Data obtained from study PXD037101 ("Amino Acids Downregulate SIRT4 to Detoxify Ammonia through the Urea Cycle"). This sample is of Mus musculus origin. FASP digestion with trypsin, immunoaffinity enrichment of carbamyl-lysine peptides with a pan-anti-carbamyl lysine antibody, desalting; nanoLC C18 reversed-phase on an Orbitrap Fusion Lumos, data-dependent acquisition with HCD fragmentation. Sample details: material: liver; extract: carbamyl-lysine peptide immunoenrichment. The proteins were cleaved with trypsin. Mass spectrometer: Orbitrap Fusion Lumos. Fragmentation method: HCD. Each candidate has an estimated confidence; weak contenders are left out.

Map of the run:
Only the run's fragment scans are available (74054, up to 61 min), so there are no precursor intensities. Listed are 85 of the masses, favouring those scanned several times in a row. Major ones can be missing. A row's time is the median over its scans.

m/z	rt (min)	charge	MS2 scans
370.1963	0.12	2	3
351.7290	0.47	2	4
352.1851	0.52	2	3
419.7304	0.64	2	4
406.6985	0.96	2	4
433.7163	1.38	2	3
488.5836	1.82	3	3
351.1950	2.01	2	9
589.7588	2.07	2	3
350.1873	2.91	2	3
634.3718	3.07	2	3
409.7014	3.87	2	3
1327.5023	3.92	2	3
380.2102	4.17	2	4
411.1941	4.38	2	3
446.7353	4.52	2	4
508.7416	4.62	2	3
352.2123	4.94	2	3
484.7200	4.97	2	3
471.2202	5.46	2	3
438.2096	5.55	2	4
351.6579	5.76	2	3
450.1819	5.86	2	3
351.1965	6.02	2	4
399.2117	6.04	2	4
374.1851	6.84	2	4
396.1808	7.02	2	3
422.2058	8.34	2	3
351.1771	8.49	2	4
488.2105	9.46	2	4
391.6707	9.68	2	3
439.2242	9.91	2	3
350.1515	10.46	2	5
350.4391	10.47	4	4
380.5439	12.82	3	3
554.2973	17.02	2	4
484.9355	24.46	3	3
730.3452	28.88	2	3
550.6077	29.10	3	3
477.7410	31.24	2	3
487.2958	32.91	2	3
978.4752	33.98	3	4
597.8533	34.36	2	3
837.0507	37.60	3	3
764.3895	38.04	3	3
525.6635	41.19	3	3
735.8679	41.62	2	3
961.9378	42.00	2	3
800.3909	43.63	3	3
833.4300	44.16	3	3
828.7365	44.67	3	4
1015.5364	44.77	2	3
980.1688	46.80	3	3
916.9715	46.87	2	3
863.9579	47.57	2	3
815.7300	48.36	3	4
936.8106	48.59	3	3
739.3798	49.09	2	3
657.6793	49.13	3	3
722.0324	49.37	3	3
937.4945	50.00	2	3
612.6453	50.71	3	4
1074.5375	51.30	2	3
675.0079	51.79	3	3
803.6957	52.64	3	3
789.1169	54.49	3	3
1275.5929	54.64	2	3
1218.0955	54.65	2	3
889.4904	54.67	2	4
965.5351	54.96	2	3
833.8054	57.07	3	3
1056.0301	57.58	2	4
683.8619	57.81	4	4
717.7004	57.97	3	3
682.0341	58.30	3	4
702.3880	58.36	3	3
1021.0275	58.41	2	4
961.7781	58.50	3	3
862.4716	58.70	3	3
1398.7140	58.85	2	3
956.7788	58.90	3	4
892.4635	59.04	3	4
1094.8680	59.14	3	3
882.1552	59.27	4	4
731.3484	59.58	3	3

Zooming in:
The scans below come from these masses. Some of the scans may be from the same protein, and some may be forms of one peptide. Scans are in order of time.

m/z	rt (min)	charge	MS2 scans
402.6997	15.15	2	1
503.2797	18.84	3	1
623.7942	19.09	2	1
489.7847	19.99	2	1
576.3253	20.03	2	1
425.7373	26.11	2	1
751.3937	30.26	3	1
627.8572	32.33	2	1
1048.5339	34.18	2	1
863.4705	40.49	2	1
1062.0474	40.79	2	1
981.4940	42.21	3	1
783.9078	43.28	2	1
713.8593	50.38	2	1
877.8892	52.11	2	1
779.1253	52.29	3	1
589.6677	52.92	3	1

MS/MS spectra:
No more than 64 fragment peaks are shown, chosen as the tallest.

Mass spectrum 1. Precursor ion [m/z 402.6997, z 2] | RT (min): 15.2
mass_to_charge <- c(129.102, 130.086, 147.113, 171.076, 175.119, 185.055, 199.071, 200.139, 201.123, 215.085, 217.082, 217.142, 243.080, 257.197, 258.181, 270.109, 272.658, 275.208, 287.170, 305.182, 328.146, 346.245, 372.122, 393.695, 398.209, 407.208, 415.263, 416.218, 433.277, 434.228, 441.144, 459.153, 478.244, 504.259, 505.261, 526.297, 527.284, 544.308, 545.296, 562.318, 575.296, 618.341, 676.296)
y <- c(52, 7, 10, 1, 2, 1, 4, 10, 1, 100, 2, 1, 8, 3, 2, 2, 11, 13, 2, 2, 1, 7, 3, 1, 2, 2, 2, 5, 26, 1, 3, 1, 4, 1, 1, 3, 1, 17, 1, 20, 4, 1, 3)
Rank 1: (pyro)-QMKESAK
P(correct): 0.98
Protein: POTE ankyrin domain family member 1 (Potefam1, A0A8V5KX55)
Annotated peaks: 215.085 a2, 129.102 y1-H2O, 562.318 y5, 544.308 y5-H2O, 272.658 y5-H2O++, 200.139 y2-H2O, 147.113 y1, 243.080 b2, 130.086 y1-NH3, 416.218 y4-H2O, 199.071 int ES-H2O, 287.170 y3-H2O, 305.182 y3, 217.082 int ES, 434.228 y4, 201.123 y2-NH3, 393.695 parent-H2O++, 545.296 y5-NH3

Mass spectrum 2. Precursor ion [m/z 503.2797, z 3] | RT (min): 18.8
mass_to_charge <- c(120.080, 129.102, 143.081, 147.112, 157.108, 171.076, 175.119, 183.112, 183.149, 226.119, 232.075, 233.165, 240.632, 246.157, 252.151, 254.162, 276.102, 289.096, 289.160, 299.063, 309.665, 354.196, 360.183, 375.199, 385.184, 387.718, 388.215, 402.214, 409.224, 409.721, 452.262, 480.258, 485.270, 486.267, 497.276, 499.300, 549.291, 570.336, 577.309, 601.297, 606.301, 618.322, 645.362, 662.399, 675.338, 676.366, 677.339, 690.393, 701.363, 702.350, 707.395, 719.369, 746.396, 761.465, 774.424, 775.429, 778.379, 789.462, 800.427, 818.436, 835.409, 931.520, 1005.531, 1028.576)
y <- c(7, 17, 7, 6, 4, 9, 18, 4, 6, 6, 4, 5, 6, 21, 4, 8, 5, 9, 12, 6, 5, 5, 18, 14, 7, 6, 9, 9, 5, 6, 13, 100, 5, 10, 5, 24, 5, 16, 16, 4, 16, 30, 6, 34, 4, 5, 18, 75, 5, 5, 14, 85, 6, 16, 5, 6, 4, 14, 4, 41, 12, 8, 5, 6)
Rank 1: RPPEPLVTDKEAR
P(correct): 0.99
Protein: All-trans-retinol 13,14-reductase (Retsat, Q64FW2)
Annotated peaks: 480.258 b4, 719.369 y6, 690.393 b6, 818.436 y7, 662.399 a6, 618.322 y5, 246.157 y2, 175.119 y1, 761.465 a7, 577.309 b5, 375.199 y3, 789.462 b7, 452.262 a4, 289.160 b5++, 486.267 y4-NH3, 254.162 b2, 931.520 y8, 1028.576 y9, 240.632 b4++, 409.721 y7++, 1005.531 b9, 701.363 y6-H2O, 702.350 y6-NH3, 309.665 y5++, 497.276 parent-H2O+++, 676.366 y12++, 601.297 y5-NH3, 157.108 y1-H2O, 800.427 y7-H2O, 252.151 y4++

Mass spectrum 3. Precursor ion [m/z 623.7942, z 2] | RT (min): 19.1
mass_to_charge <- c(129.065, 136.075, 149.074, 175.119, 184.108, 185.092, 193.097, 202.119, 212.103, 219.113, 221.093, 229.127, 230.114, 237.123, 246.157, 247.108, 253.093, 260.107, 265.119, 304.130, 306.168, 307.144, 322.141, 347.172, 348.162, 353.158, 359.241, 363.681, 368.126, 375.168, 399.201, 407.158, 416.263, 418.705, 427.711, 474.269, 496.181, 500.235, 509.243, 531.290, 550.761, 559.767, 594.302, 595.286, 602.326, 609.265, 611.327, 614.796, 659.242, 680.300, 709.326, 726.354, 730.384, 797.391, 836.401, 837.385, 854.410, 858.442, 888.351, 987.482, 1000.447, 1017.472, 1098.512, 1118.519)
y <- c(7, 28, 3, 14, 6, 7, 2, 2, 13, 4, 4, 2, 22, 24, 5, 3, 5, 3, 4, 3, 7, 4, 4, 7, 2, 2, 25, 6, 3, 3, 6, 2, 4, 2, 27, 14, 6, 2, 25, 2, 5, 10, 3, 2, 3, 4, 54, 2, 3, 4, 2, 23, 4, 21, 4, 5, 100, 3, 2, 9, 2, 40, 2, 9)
Rank 1: GATYGADHDLAR
P(correct): 0.99
Protein: All-trans-retinol 13,14-reductase (Retsat, Q64FW2)
Annotated peaks: 854.410 y8, 611.327 y5, 1017.472 y9, 136.075 Imm-Y, 427.711 y8++, 359.241 y3, 509.243 y9++, 237.123 int TY-CO, 726.354 y6, 230.114 b3, 797.391 y7, 175.119 y1, 474.269 y4, 212.103 b3-H2O, 559.767 y10++, 1118.519 y10, 129.065 b2, 363.681 y6++, 399.201 y7++, 837.385 y8-NH3, 550.761 y10-H2O++, 246.157 y2, 253.093 int DH, 265.119 int TY, 221.093 int YG, 836.401 y8-H2O, 322.141 int TYG, 594.302 y5-NH3, 247.108 int TY-H2O, 375.168 b4-H2O, 304.130 int TYG-H2O, 595.286 y11++, 202.119 a3, 418.705 y8-H2O++, 229.127 y2-NH3, 614.796 parent-H2O++, 888.351 b9, 1000.447 y9-NH3, 407.158 int YGAD, 500.235 y9-H2O++, 193.097 int YG-CO, 709.326 y6-NH3

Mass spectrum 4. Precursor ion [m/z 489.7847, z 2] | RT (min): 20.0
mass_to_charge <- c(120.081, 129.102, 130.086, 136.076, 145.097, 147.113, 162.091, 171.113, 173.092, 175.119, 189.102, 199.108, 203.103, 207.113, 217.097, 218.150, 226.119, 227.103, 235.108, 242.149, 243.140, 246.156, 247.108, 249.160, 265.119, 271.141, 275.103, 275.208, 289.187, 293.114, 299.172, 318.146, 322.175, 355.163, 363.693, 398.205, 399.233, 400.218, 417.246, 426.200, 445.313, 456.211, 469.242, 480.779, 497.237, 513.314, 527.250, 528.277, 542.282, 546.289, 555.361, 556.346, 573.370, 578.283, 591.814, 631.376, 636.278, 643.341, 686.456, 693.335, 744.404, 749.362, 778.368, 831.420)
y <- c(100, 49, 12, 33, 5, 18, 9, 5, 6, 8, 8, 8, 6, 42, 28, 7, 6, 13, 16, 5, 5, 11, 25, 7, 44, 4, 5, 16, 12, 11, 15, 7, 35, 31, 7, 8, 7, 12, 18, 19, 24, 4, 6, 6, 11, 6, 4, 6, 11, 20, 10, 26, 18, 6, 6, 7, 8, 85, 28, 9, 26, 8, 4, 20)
Rank 1: EYIQGLKK
P(correct): 0.99
Protein: All-trans-retinol 13,14-reductase (Retsat, Q64FW2)
Annotated peaks: 129.102 y1-H2O, 265.119 a2, 136.076 Imm-Y, 686.456 y6, 556.346 y5-NH3, 445.313 y4, 147.113 y1, 573.370 y5, 275.208 y2, 299.172 int IQG, 130.086 y1-NH3, 293.114 b2, 480.779 parent-H2O++, 275.103 b2-H2O

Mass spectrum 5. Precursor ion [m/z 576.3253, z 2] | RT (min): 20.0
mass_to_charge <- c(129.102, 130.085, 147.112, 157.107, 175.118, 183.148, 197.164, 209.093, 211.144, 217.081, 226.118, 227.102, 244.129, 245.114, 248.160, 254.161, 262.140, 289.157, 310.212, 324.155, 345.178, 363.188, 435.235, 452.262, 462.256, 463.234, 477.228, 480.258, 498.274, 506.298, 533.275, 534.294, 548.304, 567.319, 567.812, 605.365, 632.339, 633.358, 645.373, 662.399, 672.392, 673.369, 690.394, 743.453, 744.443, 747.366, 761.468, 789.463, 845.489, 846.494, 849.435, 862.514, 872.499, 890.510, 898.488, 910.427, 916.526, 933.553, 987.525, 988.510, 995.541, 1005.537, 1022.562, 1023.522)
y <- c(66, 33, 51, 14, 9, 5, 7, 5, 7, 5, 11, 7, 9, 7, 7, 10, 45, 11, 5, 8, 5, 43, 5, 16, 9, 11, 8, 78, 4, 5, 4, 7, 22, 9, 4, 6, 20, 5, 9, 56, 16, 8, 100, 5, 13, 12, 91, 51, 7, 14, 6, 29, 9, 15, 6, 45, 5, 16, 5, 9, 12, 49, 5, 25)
Compared with scan 2, the neutral mass is about 356.18 Da lighter. Shared peaks include that scan's b2, b4, b5++, b6, b7 and b9. Shifted by that mass, divided by the ion's charge: scan 2's y5 to 262.140 (y2 here), y6 to 363.188 (y3 here), y7 to 462.256 (y4 here), y9 to 672.392 (y6 here), y12++ to 498.274 (y9++ here).
Rank 1: RPPEPLVTDK
P(correct): 0.99
Protein: All-trans-retinol 13,14-reductase (Retsat, Q64FW2)
Annotated peaks: 690.394 b6, 761.468 a7, 480.258 b4, 129.102 y1-H2O, 662.399 a6, 147.112 y1, 789.463 b7, 1005.537 b9, 262.140 y2, 363.188 y3, 130.085 y1-NH3, 862.514 a8, 672.392 y6, 452.262 a4, 890.510 b8, 995.541 y9, 289.157 b5++, 463.234 b4-NH3, 254.161 b2, 872.499 b8-H2O, 462.256 y4, 567.319 parent-H2O++, 244.129 y2-H2O, 988.510 b9-NH3, 324.155 int PPE, 673.369 b6-NH3, 211.144 int PL, 534.294 int PPEPL, 245.114 y2-NH3, 227.102 int PE, 898.488 y8, 345.178 y3-H2O, 633.358 int PPEPLV, 310.212 int PLV, 209.093 int PE-H2O, 987.525 b9-H2O, 217.081 int TD, 183.148 int PL-CO, 498.274 y9++, 567.812 parent-NH3++

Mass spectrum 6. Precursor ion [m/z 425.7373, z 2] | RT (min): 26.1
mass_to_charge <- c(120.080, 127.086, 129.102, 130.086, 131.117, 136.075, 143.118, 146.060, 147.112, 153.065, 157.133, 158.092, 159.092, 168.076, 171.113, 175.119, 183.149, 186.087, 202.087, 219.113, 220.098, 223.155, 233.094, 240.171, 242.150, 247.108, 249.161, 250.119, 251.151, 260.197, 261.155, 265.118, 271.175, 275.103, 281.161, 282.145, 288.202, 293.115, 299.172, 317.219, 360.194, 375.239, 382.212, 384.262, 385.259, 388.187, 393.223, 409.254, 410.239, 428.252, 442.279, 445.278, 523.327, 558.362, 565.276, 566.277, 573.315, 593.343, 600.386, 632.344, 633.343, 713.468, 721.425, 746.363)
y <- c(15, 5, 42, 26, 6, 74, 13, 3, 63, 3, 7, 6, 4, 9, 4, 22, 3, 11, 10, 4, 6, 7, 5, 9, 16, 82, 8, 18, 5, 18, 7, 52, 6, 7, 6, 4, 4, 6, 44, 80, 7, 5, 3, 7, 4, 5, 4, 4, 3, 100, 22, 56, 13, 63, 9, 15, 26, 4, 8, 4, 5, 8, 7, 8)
Compared with scan 4, this peptide measures about 128.09 Da lighter. Recurring here: that scan's b2 and y1. Moved by the same mass: scan 4's y4 to 317.219 (y3 here), y5 to 445.278 (y4 here), y6 to 558.362 (y5 here).
Rank 1: EYIQGLK
P(correct): 0.99
Protein: All-trans-retinol 13,14-reductase (Retsat, Q64FW2)
Annotated peaks: 428.252 y4-NH3, 317.219 y3, 136.075 Imm-Y, 558.362 y5, 147.112 y1, 445.278 y4, 265.118 a2, 299.172 int IQG, 129.102 y1-H2O, 130.086 y1-NH3, 260.197 y2, 242.150 int IQ, 143.118 int GL-CO, 186.087 int QG, 721.425 y6, 275.103 b2-H2O, 293.115 b2, 158.092 int QG-CO, 388.187 b3-H2O, 171.113 int GL

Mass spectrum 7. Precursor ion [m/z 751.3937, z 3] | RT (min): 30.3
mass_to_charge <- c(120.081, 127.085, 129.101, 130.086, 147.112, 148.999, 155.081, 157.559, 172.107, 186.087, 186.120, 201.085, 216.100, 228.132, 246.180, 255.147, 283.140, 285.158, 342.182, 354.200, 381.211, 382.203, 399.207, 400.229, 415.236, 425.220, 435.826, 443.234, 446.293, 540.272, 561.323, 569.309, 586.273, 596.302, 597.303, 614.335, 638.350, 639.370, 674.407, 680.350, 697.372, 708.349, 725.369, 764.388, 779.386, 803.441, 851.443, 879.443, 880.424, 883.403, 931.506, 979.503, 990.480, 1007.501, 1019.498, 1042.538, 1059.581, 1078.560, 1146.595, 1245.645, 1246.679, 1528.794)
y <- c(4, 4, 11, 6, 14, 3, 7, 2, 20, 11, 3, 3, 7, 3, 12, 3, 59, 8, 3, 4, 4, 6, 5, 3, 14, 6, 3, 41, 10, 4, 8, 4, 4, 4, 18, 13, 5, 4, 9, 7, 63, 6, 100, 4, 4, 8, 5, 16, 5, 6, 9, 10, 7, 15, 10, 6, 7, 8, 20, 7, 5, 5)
Rank 1: RGAGTPGQPGQVSQQELDTVVK
P(correct): 0.99
Protein: Protein ERGIC-53 (Lman1, Q9D0F3)
Annotated peaks: 725.369 b8, 697.372 a8, 283.140 int PGQ, 443.234 b5, 1146.595 y10, 597.303 b7, 879.443 b10, 1007.501 b11, 415.236 a5, 147.112 y1, 614.335 y11-H2O++, 246.180 y2, 129.101 y1-H2O, 186.087 int GQ, 446.293 y4, 979.503 a11, 931.506 y8, 674.407 y6, 561.323 y5, 803.441 y7, 990.480 b11-NH3, 155.081 int PG, 1245.645 y11, 1059.581 y9, 680.350 y20+++, 130.086 y1-NH3, 1042.538 y9-NH3, 708.349 b8-NH3, 425.220 b5-H2O, 851.443 a10, 569.309 a7, 127.085 int PG-CO, 342.182 b4, 228.132 int QV

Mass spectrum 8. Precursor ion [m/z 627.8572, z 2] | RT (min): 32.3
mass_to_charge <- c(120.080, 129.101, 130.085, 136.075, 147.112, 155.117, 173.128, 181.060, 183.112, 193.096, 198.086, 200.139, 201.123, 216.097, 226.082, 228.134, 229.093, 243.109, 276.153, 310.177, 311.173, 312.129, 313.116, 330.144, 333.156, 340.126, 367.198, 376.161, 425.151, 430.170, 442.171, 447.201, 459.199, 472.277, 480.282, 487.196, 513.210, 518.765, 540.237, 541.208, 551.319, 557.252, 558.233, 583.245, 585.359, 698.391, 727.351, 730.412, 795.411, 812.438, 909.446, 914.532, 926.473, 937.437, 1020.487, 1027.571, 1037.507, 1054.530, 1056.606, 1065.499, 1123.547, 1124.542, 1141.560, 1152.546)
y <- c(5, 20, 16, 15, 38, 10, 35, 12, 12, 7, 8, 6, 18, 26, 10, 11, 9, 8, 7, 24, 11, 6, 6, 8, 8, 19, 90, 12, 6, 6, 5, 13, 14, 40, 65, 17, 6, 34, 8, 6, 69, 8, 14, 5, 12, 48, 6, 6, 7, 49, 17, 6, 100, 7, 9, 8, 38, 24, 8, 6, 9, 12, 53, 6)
Rank 1: LNSQNILPVEK
P(correct): 0.90
Protein: Acyl-coenzyme A amino acid N-acyltransferase 2 (Acnat2, Q8BGG9)
Annotated peaks: 472.277 y4, 147.112 y1, 129.101 y1-H2O, 130.085 y1-NH3, 585.359 y5, 228.134 b2, 540.237 b5-NH3, 1027.571 y9, 276.153 y2, 200.139 a2
Apparently also in the isolation window: LSQNNFALGYK/2 at m/z 627.83, with 201.123 b2, 310.177 y2, 367.198 y3, 480.282 y4, 551.319 y5, 926.473 y8, 1054.530 y9, 1141.560 y10

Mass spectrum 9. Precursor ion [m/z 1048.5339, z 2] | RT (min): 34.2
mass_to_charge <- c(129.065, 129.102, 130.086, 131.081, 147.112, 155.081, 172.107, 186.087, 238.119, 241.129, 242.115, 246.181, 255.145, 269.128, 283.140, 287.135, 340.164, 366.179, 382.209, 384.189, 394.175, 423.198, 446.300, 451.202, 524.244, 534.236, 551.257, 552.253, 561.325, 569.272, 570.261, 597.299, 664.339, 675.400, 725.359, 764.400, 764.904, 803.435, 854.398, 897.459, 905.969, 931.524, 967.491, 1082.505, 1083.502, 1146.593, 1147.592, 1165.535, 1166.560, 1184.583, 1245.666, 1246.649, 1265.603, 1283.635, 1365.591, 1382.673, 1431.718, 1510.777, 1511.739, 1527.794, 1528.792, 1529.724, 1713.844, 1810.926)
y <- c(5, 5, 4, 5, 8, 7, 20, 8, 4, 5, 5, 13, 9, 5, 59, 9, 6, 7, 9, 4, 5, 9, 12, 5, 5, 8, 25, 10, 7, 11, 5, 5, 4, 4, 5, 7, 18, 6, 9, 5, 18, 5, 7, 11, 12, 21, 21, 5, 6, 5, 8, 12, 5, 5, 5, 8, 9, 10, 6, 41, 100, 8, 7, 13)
Relative to scan 7, the neutral mass is about 156.11 Da lighter. The peaks in common include scan 7's y1, y2, y4, y5, y7, y8, y10 and y11. Moved by the same mass: that scan's b5 to 287.135 (b4 here), b8 to 569.272 (b7 here).
Rank 1: GAGTPGQPGQVSQQELDTVVK
P(correct): 0.99
Protein: Protein ERGIC-53 (Lman1, Q9D0F3)
Annotated peaks: 283.140 int PGQ, 1527.794 y14, 551.257 b7-H2O, 1147.592 y10 isotope, 1146.593 y10, 246.181 y2, 446.300 y4, 569.272 b7, 1510.777 y14-NH3, 423.198 b6-H2O, 382.209 int PGQV, 287.135 b4, 147.112 y1, 1245.666 y11, 186.087 b3, 561.325 y5, 366.179 b5-H2O, 764.400 y14++, 340.164 int GQPG, 803.435 y7, 129.102 y1-H2O, 597.299 int PGQVSQ, 129.065 b2, 269.128 b4-H2O, 931.524 y8, 130.086 y1-NH3, 384.189 b5

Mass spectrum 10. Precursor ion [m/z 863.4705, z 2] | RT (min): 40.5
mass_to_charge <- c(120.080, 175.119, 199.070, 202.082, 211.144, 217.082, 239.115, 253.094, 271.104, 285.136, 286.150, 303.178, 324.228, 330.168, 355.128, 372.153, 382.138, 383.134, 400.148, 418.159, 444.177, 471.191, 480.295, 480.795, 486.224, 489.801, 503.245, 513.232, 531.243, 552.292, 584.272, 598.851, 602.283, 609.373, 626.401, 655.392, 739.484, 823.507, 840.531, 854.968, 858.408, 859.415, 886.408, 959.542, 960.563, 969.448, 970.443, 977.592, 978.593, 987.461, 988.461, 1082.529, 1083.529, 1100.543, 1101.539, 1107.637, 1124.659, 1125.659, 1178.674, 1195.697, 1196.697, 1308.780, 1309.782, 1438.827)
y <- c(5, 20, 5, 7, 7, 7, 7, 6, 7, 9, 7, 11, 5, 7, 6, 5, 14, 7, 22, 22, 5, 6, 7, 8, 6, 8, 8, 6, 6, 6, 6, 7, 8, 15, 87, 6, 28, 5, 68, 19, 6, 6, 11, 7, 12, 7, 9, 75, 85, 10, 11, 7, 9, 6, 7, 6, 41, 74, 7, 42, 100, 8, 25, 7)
Rank 1: GGSSEIAFHTIPLIQR
P(correct): 0.99
Protein: All-trans-retinol 13,14-reductase (Retsat, Q64FW2)
Annotated peaks: 626.401 y5, 978.593 y8 isotope, 977.592 y8, 840.531 y7, 1195.697 y10, 1124.659 y9, 739.484 y6, 418.159 b5, 400.148 b5-H2O, 175.119 y1, 609.373 y5-NH3, 960.563 y8-NH3, 303.178 y2, 886.408 b9, 988.461 b10 isotope, 987.461 b10, 285.136 int FH, 970.443 b10-H2O isotope, 1308.780 y11, 480.795 y8-H2O++ isotope, 602.283 b7, 503.245 a6, 1178.674 y10-NH3, 1101.539 b11 isotope, 969.448 b10-H2O, 271.104 b4-H2O, 217.082 int SE, 286.150 y2-NH3, 202.082 b3, 330.168 int SEI, 480.295 y8-H2O++, 1082.529 b11-H2O, 211.144 int IP, 239.115 int HT, 531.243 b6, 1107.637 y9-NH3, 584.272 b7-H2O, 513.232 b6-H2O, 1100.543 b11, 859.415 a9 isotope, 858.408 a9, 199.070 int SE-H2O, 120.080 Imm-F, 324.228 int IPL, 823.507 y7-NH3

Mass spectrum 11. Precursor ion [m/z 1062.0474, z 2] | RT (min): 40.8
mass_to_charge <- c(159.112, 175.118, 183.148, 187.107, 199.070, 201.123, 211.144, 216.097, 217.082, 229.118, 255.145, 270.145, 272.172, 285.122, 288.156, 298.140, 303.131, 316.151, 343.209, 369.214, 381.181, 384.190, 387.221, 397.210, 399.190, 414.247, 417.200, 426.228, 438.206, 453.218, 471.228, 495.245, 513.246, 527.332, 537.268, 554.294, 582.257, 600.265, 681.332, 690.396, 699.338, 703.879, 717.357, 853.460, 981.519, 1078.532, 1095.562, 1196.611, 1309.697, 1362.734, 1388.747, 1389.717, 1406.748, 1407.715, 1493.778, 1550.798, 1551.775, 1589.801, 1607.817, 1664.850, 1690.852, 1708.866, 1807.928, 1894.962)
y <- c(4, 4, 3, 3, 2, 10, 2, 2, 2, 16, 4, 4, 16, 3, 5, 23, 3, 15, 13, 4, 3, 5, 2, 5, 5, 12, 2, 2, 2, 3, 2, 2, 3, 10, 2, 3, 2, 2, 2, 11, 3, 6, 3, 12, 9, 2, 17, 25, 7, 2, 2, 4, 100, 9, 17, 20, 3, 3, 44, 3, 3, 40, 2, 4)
Rank 1: VESVTGGSPLTNQYYLAAPR
P(correct): 0.99
Protein: All-trans-retinol 13,14-reductase (Retsat, Q64FW2)
Annotated peaks: 1406.748 y12, 1607.817 y15, 1708.866 y16, 1196.611 y10, 298.140 b3-H2O, 1550.798 y14, 1095.562 y9, 1493.778 y13, 229.118 b2, 272.172 y2, 316.151 b3, 343.209 y3, 414.247 y4, 853.460 y7, 690.396 y6, 527.332 y5, 201.123 a2, 981.519 y8, 1309.697 y11, 703.879 y12++, 397.210 b4-H2O, 288.156 a3, 255.145 y2-NH3, 1389.717 y12-NH3, 1894.962 y18, 159.112 int SV-CO, 175.118 y1, 1690.852 y16-H2O, 554.294 int PLTNQ, 699.338 b8-H2O, 1589.801 y15-H2O, 303.131 int TGGS, 717.357 int PLTNQY, 183.148 int PL-CO, 187.107 int SV, 199.070 int ES-H2O, 216.097 int TN, 1807.928 y17, 1388.747 y12-H2O, 211.144 int PL, 1078.532 y9-NH3, 217.082 int ES, 417.200 int ESVT

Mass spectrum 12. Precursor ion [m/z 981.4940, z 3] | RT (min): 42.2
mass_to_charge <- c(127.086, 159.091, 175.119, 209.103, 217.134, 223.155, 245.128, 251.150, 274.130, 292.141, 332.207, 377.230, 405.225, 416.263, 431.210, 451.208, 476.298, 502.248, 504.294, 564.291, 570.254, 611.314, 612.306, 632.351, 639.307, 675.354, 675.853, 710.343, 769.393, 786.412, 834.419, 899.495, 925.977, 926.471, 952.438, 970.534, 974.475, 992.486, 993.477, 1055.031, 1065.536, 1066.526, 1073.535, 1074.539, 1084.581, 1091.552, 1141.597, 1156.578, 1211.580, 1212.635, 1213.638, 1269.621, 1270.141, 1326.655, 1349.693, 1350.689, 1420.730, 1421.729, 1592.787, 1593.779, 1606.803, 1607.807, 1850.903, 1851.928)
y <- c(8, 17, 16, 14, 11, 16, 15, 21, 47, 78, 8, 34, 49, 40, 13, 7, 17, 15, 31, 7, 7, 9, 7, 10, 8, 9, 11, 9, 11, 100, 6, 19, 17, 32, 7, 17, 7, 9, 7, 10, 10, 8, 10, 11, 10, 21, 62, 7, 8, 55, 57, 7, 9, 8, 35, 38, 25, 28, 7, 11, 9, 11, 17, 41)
Rank 1: no peptide assigned

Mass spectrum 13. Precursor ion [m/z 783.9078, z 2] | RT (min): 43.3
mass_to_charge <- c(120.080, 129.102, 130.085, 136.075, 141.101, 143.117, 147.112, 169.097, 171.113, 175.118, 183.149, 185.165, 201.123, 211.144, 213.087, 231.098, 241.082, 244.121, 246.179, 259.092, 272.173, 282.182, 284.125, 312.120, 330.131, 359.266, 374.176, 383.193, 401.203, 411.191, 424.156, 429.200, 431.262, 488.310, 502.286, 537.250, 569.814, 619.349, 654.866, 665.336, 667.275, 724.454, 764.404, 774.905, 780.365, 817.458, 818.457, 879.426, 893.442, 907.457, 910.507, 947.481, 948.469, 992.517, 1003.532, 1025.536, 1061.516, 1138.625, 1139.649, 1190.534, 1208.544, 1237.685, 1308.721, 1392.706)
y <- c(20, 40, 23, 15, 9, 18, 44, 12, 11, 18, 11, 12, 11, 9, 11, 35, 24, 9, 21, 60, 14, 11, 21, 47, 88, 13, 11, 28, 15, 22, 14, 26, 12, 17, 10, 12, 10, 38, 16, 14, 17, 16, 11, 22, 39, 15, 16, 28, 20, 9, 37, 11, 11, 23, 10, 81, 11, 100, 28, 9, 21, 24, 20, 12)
Rank 1: EEAVIDKYMELVK
P(correct): 0.99
Protein: All-trans-retinol 13,14-reductase (Retsat, Q64FW2)
Annotated peaks: 1138.625 y9, 330.131 b3, 1025.536 y8, 259.092 b2, 312.120 b3-H2O, 147.112 y1, 129.102 y1-H2O, 619.349 y5, 910.507 y7, 231.098 a2, 383.193 y6-NH3++, 429.200 b4, 1237.685 y10, 241.082 b2-H2O, 130.085 y1-NH3, 411.191 b4-H2O, 774.905 parent-H2O++, 246.179 y2, 1208.544 b10, 1308.721 y11, 143.117 int AV-CO, 488.310 y4, 654.866 y11++, 136.075 Imm-Y, 401.203 a4, 424.156 int YME, 359.266 y3, 764.404 y6-H2O, 948.469 b8, 171.113 int AV, 374.176 int MEL, 569.814 y9++, 1190.534 b10-H2O

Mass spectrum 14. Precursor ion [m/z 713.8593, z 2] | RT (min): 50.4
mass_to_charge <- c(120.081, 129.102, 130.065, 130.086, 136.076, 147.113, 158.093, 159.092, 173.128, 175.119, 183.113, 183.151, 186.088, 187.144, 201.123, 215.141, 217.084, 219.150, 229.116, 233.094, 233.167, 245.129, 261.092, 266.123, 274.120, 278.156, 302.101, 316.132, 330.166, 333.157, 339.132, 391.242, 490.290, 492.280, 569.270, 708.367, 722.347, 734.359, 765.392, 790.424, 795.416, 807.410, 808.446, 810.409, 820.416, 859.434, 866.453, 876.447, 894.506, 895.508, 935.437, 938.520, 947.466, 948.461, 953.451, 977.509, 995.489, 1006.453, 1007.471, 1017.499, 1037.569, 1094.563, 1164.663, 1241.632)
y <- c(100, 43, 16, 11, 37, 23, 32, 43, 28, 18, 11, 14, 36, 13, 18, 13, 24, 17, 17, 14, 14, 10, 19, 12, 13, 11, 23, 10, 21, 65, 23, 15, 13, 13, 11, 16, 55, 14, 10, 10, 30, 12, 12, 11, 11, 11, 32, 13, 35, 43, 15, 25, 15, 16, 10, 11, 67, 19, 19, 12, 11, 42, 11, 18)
Rank 1: NAFVEASMSVIMK
P(correct): 0.99
Protein: All-trans-retinol 13,14-reductase (Retsat, Q64FW2)
Annotated peaks: 120.081 Imm-F, 995.489 y9, 333.157 b3, 129.102 y1-H2O, 1094.563 y10, 186.088 b2, 158.093 a2, 866.453 y8, 795.416 y7, 147.113 y1, 1241.632 y11, 391.242 y3, 130.086 y1-NH3, 278.156 y2, 316.132 b3-NH3

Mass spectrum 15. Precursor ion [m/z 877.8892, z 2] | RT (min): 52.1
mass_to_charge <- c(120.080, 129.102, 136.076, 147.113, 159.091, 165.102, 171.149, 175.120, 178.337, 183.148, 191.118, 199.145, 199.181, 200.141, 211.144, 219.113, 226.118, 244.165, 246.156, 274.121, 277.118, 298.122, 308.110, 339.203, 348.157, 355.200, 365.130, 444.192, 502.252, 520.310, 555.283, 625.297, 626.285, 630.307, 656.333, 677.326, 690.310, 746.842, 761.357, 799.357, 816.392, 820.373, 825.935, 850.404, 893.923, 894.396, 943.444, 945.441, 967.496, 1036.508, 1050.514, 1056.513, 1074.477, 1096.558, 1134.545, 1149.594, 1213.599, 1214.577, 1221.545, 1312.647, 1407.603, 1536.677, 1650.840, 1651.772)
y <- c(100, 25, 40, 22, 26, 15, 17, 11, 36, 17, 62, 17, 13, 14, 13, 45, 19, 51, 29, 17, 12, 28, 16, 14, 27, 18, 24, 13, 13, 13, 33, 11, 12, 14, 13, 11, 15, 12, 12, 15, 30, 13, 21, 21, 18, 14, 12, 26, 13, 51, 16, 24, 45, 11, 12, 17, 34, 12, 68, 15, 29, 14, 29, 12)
Rank 1: AFEWFEEWQEEPK
P(correct): 0.99
Protein: All-trans-retinol 13,14-reductase (Retsat, Q64FW2)
Annotated peaks: 120.080 Imm-F, 1221.545 y9, 191.118 a2, 244.165 y2, 1074.477 y8, 219.113 b2, 816.392 y6, 1407.603 y10, 348.157 b3, 945.441 y7, 159.091 Imm-W, 129.102 y1-H2O, 147.113 y1, 355.200 y3-H2O, 799.357 y6-NH3, 1536.677 y11, 630.307 y5, 502.252 y4, 444.192 int EWQ, 277.118 int FE

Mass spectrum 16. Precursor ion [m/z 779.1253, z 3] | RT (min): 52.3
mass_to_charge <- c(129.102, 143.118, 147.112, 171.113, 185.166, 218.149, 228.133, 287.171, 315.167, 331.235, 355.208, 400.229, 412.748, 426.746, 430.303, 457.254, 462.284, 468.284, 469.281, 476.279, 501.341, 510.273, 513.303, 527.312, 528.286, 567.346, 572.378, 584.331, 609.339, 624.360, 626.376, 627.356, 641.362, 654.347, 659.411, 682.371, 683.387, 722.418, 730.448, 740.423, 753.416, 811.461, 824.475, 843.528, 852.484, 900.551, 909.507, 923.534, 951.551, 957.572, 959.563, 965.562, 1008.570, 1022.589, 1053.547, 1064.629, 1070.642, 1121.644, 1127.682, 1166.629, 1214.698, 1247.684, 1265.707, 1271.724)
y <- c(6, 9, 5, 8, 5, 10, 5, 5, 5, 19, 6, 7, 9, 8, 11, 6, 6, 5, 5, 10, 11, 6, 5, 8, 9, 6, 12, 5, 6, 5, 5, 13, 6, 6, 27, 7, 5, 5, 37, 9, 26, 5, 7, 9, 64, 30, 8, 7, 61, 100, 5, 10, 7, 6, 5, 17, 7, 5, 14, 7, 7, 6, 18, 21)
Rank 1: VPEKLDAVVIGSGIGGLASAAVLAK
P(correct): 0.99
Protein: All-trans-retinol 13,14-reductase (Retsat, Q64FW2)
Annotated peaks: 957.572 y11, 852.484 b8, 951.551 b9, 730.448 y8, 900.551 y10, 659.411 y7, 753.416 b7, 1271.724 y15, 331.235 y3, 1265.707 b13, 1064.629 b10, 1127.682 y13, 627.356 y15-H2O++, 572.378 y6, 430.303 y4, 501.341 y5, 218.149 y2, 476.279 b9++, 843.528 y9, 143.118 int AV-CO, 426.746 b8++, 909.507 b20-NH3++, 171.113 int AV, 527.312 y12-NH3++, 1214.698 y14, 682.371 b6, 1070.642 y12, 129.102 y1-H2O, 567.346 b5, 654.347 int PEKLDA, 1247.684 b13-H2O, 228.133 int GIG, 147.112 y1, 624.360 b13-H2O++, 1121.644 b11, 315.167 int IGSG, 468.284 int PEKL

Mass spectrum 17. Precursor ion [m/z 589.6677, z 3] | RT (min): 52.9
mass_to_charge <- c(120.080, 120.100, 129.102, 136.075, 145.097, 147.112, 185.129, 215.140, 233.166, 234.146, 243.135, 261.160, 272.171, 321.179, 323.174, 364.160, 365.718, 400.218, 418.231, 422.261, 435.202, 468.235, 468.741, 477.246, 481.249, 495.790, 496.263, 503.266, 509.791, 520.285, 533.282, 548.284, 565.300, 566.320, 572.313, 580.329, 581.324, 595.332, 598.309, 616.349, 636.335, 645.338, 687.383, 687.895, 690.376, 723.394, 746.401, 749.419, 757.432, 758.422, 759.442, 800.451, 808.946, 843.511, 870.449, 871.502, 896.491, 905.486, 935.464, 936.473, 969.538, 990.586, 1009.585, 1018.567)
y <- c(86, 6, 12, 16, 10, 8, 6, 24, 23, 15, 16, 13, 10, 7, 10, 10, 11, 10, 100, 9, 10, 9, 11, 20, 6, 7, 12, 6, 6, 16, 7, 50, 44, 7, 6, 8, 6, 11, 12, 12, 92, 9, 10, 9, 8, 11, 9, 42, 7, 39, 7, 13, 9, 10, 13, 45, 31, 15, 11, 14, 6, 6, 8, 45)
Rank 1: APEHIPLLFIAFPSSK
P(correct): 0.99
Protein: All-trans-retinol 13,14-reductase (Retsat, Q64FW2)
Annotated peaks: 418.231 y4, 636.335 y6, 120.080 Imm-F, 548.284 b5, 871.502 b8, 1018.567 b9, 565.300 y5, 749.419 y7, 758.422 b7, 896.491 y8, 233.166 int LF-CO, 477.246 int PEHI, 234.146 y2, 261.160 int LF, 129.102 y1-H2O, 435.202 b4, 400.218 y4-H2O, 687.383 int PEHIPL, 364.160 int PEH, 323.174 b6++, 843.511 a8, 645.338 b6, 147.112 y1, 1009.585 y9, 321.179 y3, 185.129 int IA, 509.791 b9++, 990.586 a9

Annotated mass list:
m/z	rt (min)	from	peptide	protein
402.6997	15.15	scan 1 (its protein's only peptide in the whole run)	(pyro)-QMKESAK	Potefam1 (rests on one peptide)
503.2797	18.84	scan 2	RPPEPLVTDKEAR	Retsat
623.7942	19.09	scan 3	GATYGADHDLAR	Retsat
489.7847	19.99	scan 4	EYIQGLKK	Retsat
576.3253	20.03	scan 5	RPPEPLVTDK	Retsat
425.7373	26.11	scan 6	EYIQGLK	Retsat
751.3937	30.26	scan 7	RGAGTPGQPGQVSQQELDTVVK	Lman1
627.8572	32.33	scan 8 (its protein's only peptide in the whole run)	LNSQNILPVEK	Acnat2 (rests on one peptide)
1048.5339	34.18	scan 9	GAGTPGQPGQVSQQELDTVVK	Lman1
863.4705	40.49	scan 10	GGSSEIAFHTIPLIQR	Retsat
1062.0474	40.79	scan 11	VESVTGGSPLTNQYYLAAPR	Retsat
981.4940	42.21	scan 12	not assigned	-
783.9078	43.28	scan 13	EEAVIDKYMELVK	Retsat
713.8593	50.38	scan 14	NAFVEASMSVIMK	Retsat
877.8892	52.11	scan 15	AFEWFEEWQEEPK	Retsat
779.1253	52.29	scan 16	VPEKLDAVVIGSGIGGLASAAVLAK	Retsat
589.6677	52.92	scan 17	APEHIPLLFIAFPSSK	Retsat

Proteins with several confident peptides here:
- Scans 2, 3, 4, 5, 6, 10, 11, 13, 14, 15, 16 and 17: 12 peptides of All-trans-retinol 13,14-reductase (Retsat, Q64FW2). These scans cover residues 38-50, 63-87, 174-181, 186-198, 293-308, 430-445, 466-478, 490-502 and 511-542 of its 609 residues.
- Scans 7 and 9: 2 peptides of Protein ERGIC-53 (Lman1, Q9D0F3). These scans cover residues 381-402 of its 517 residues.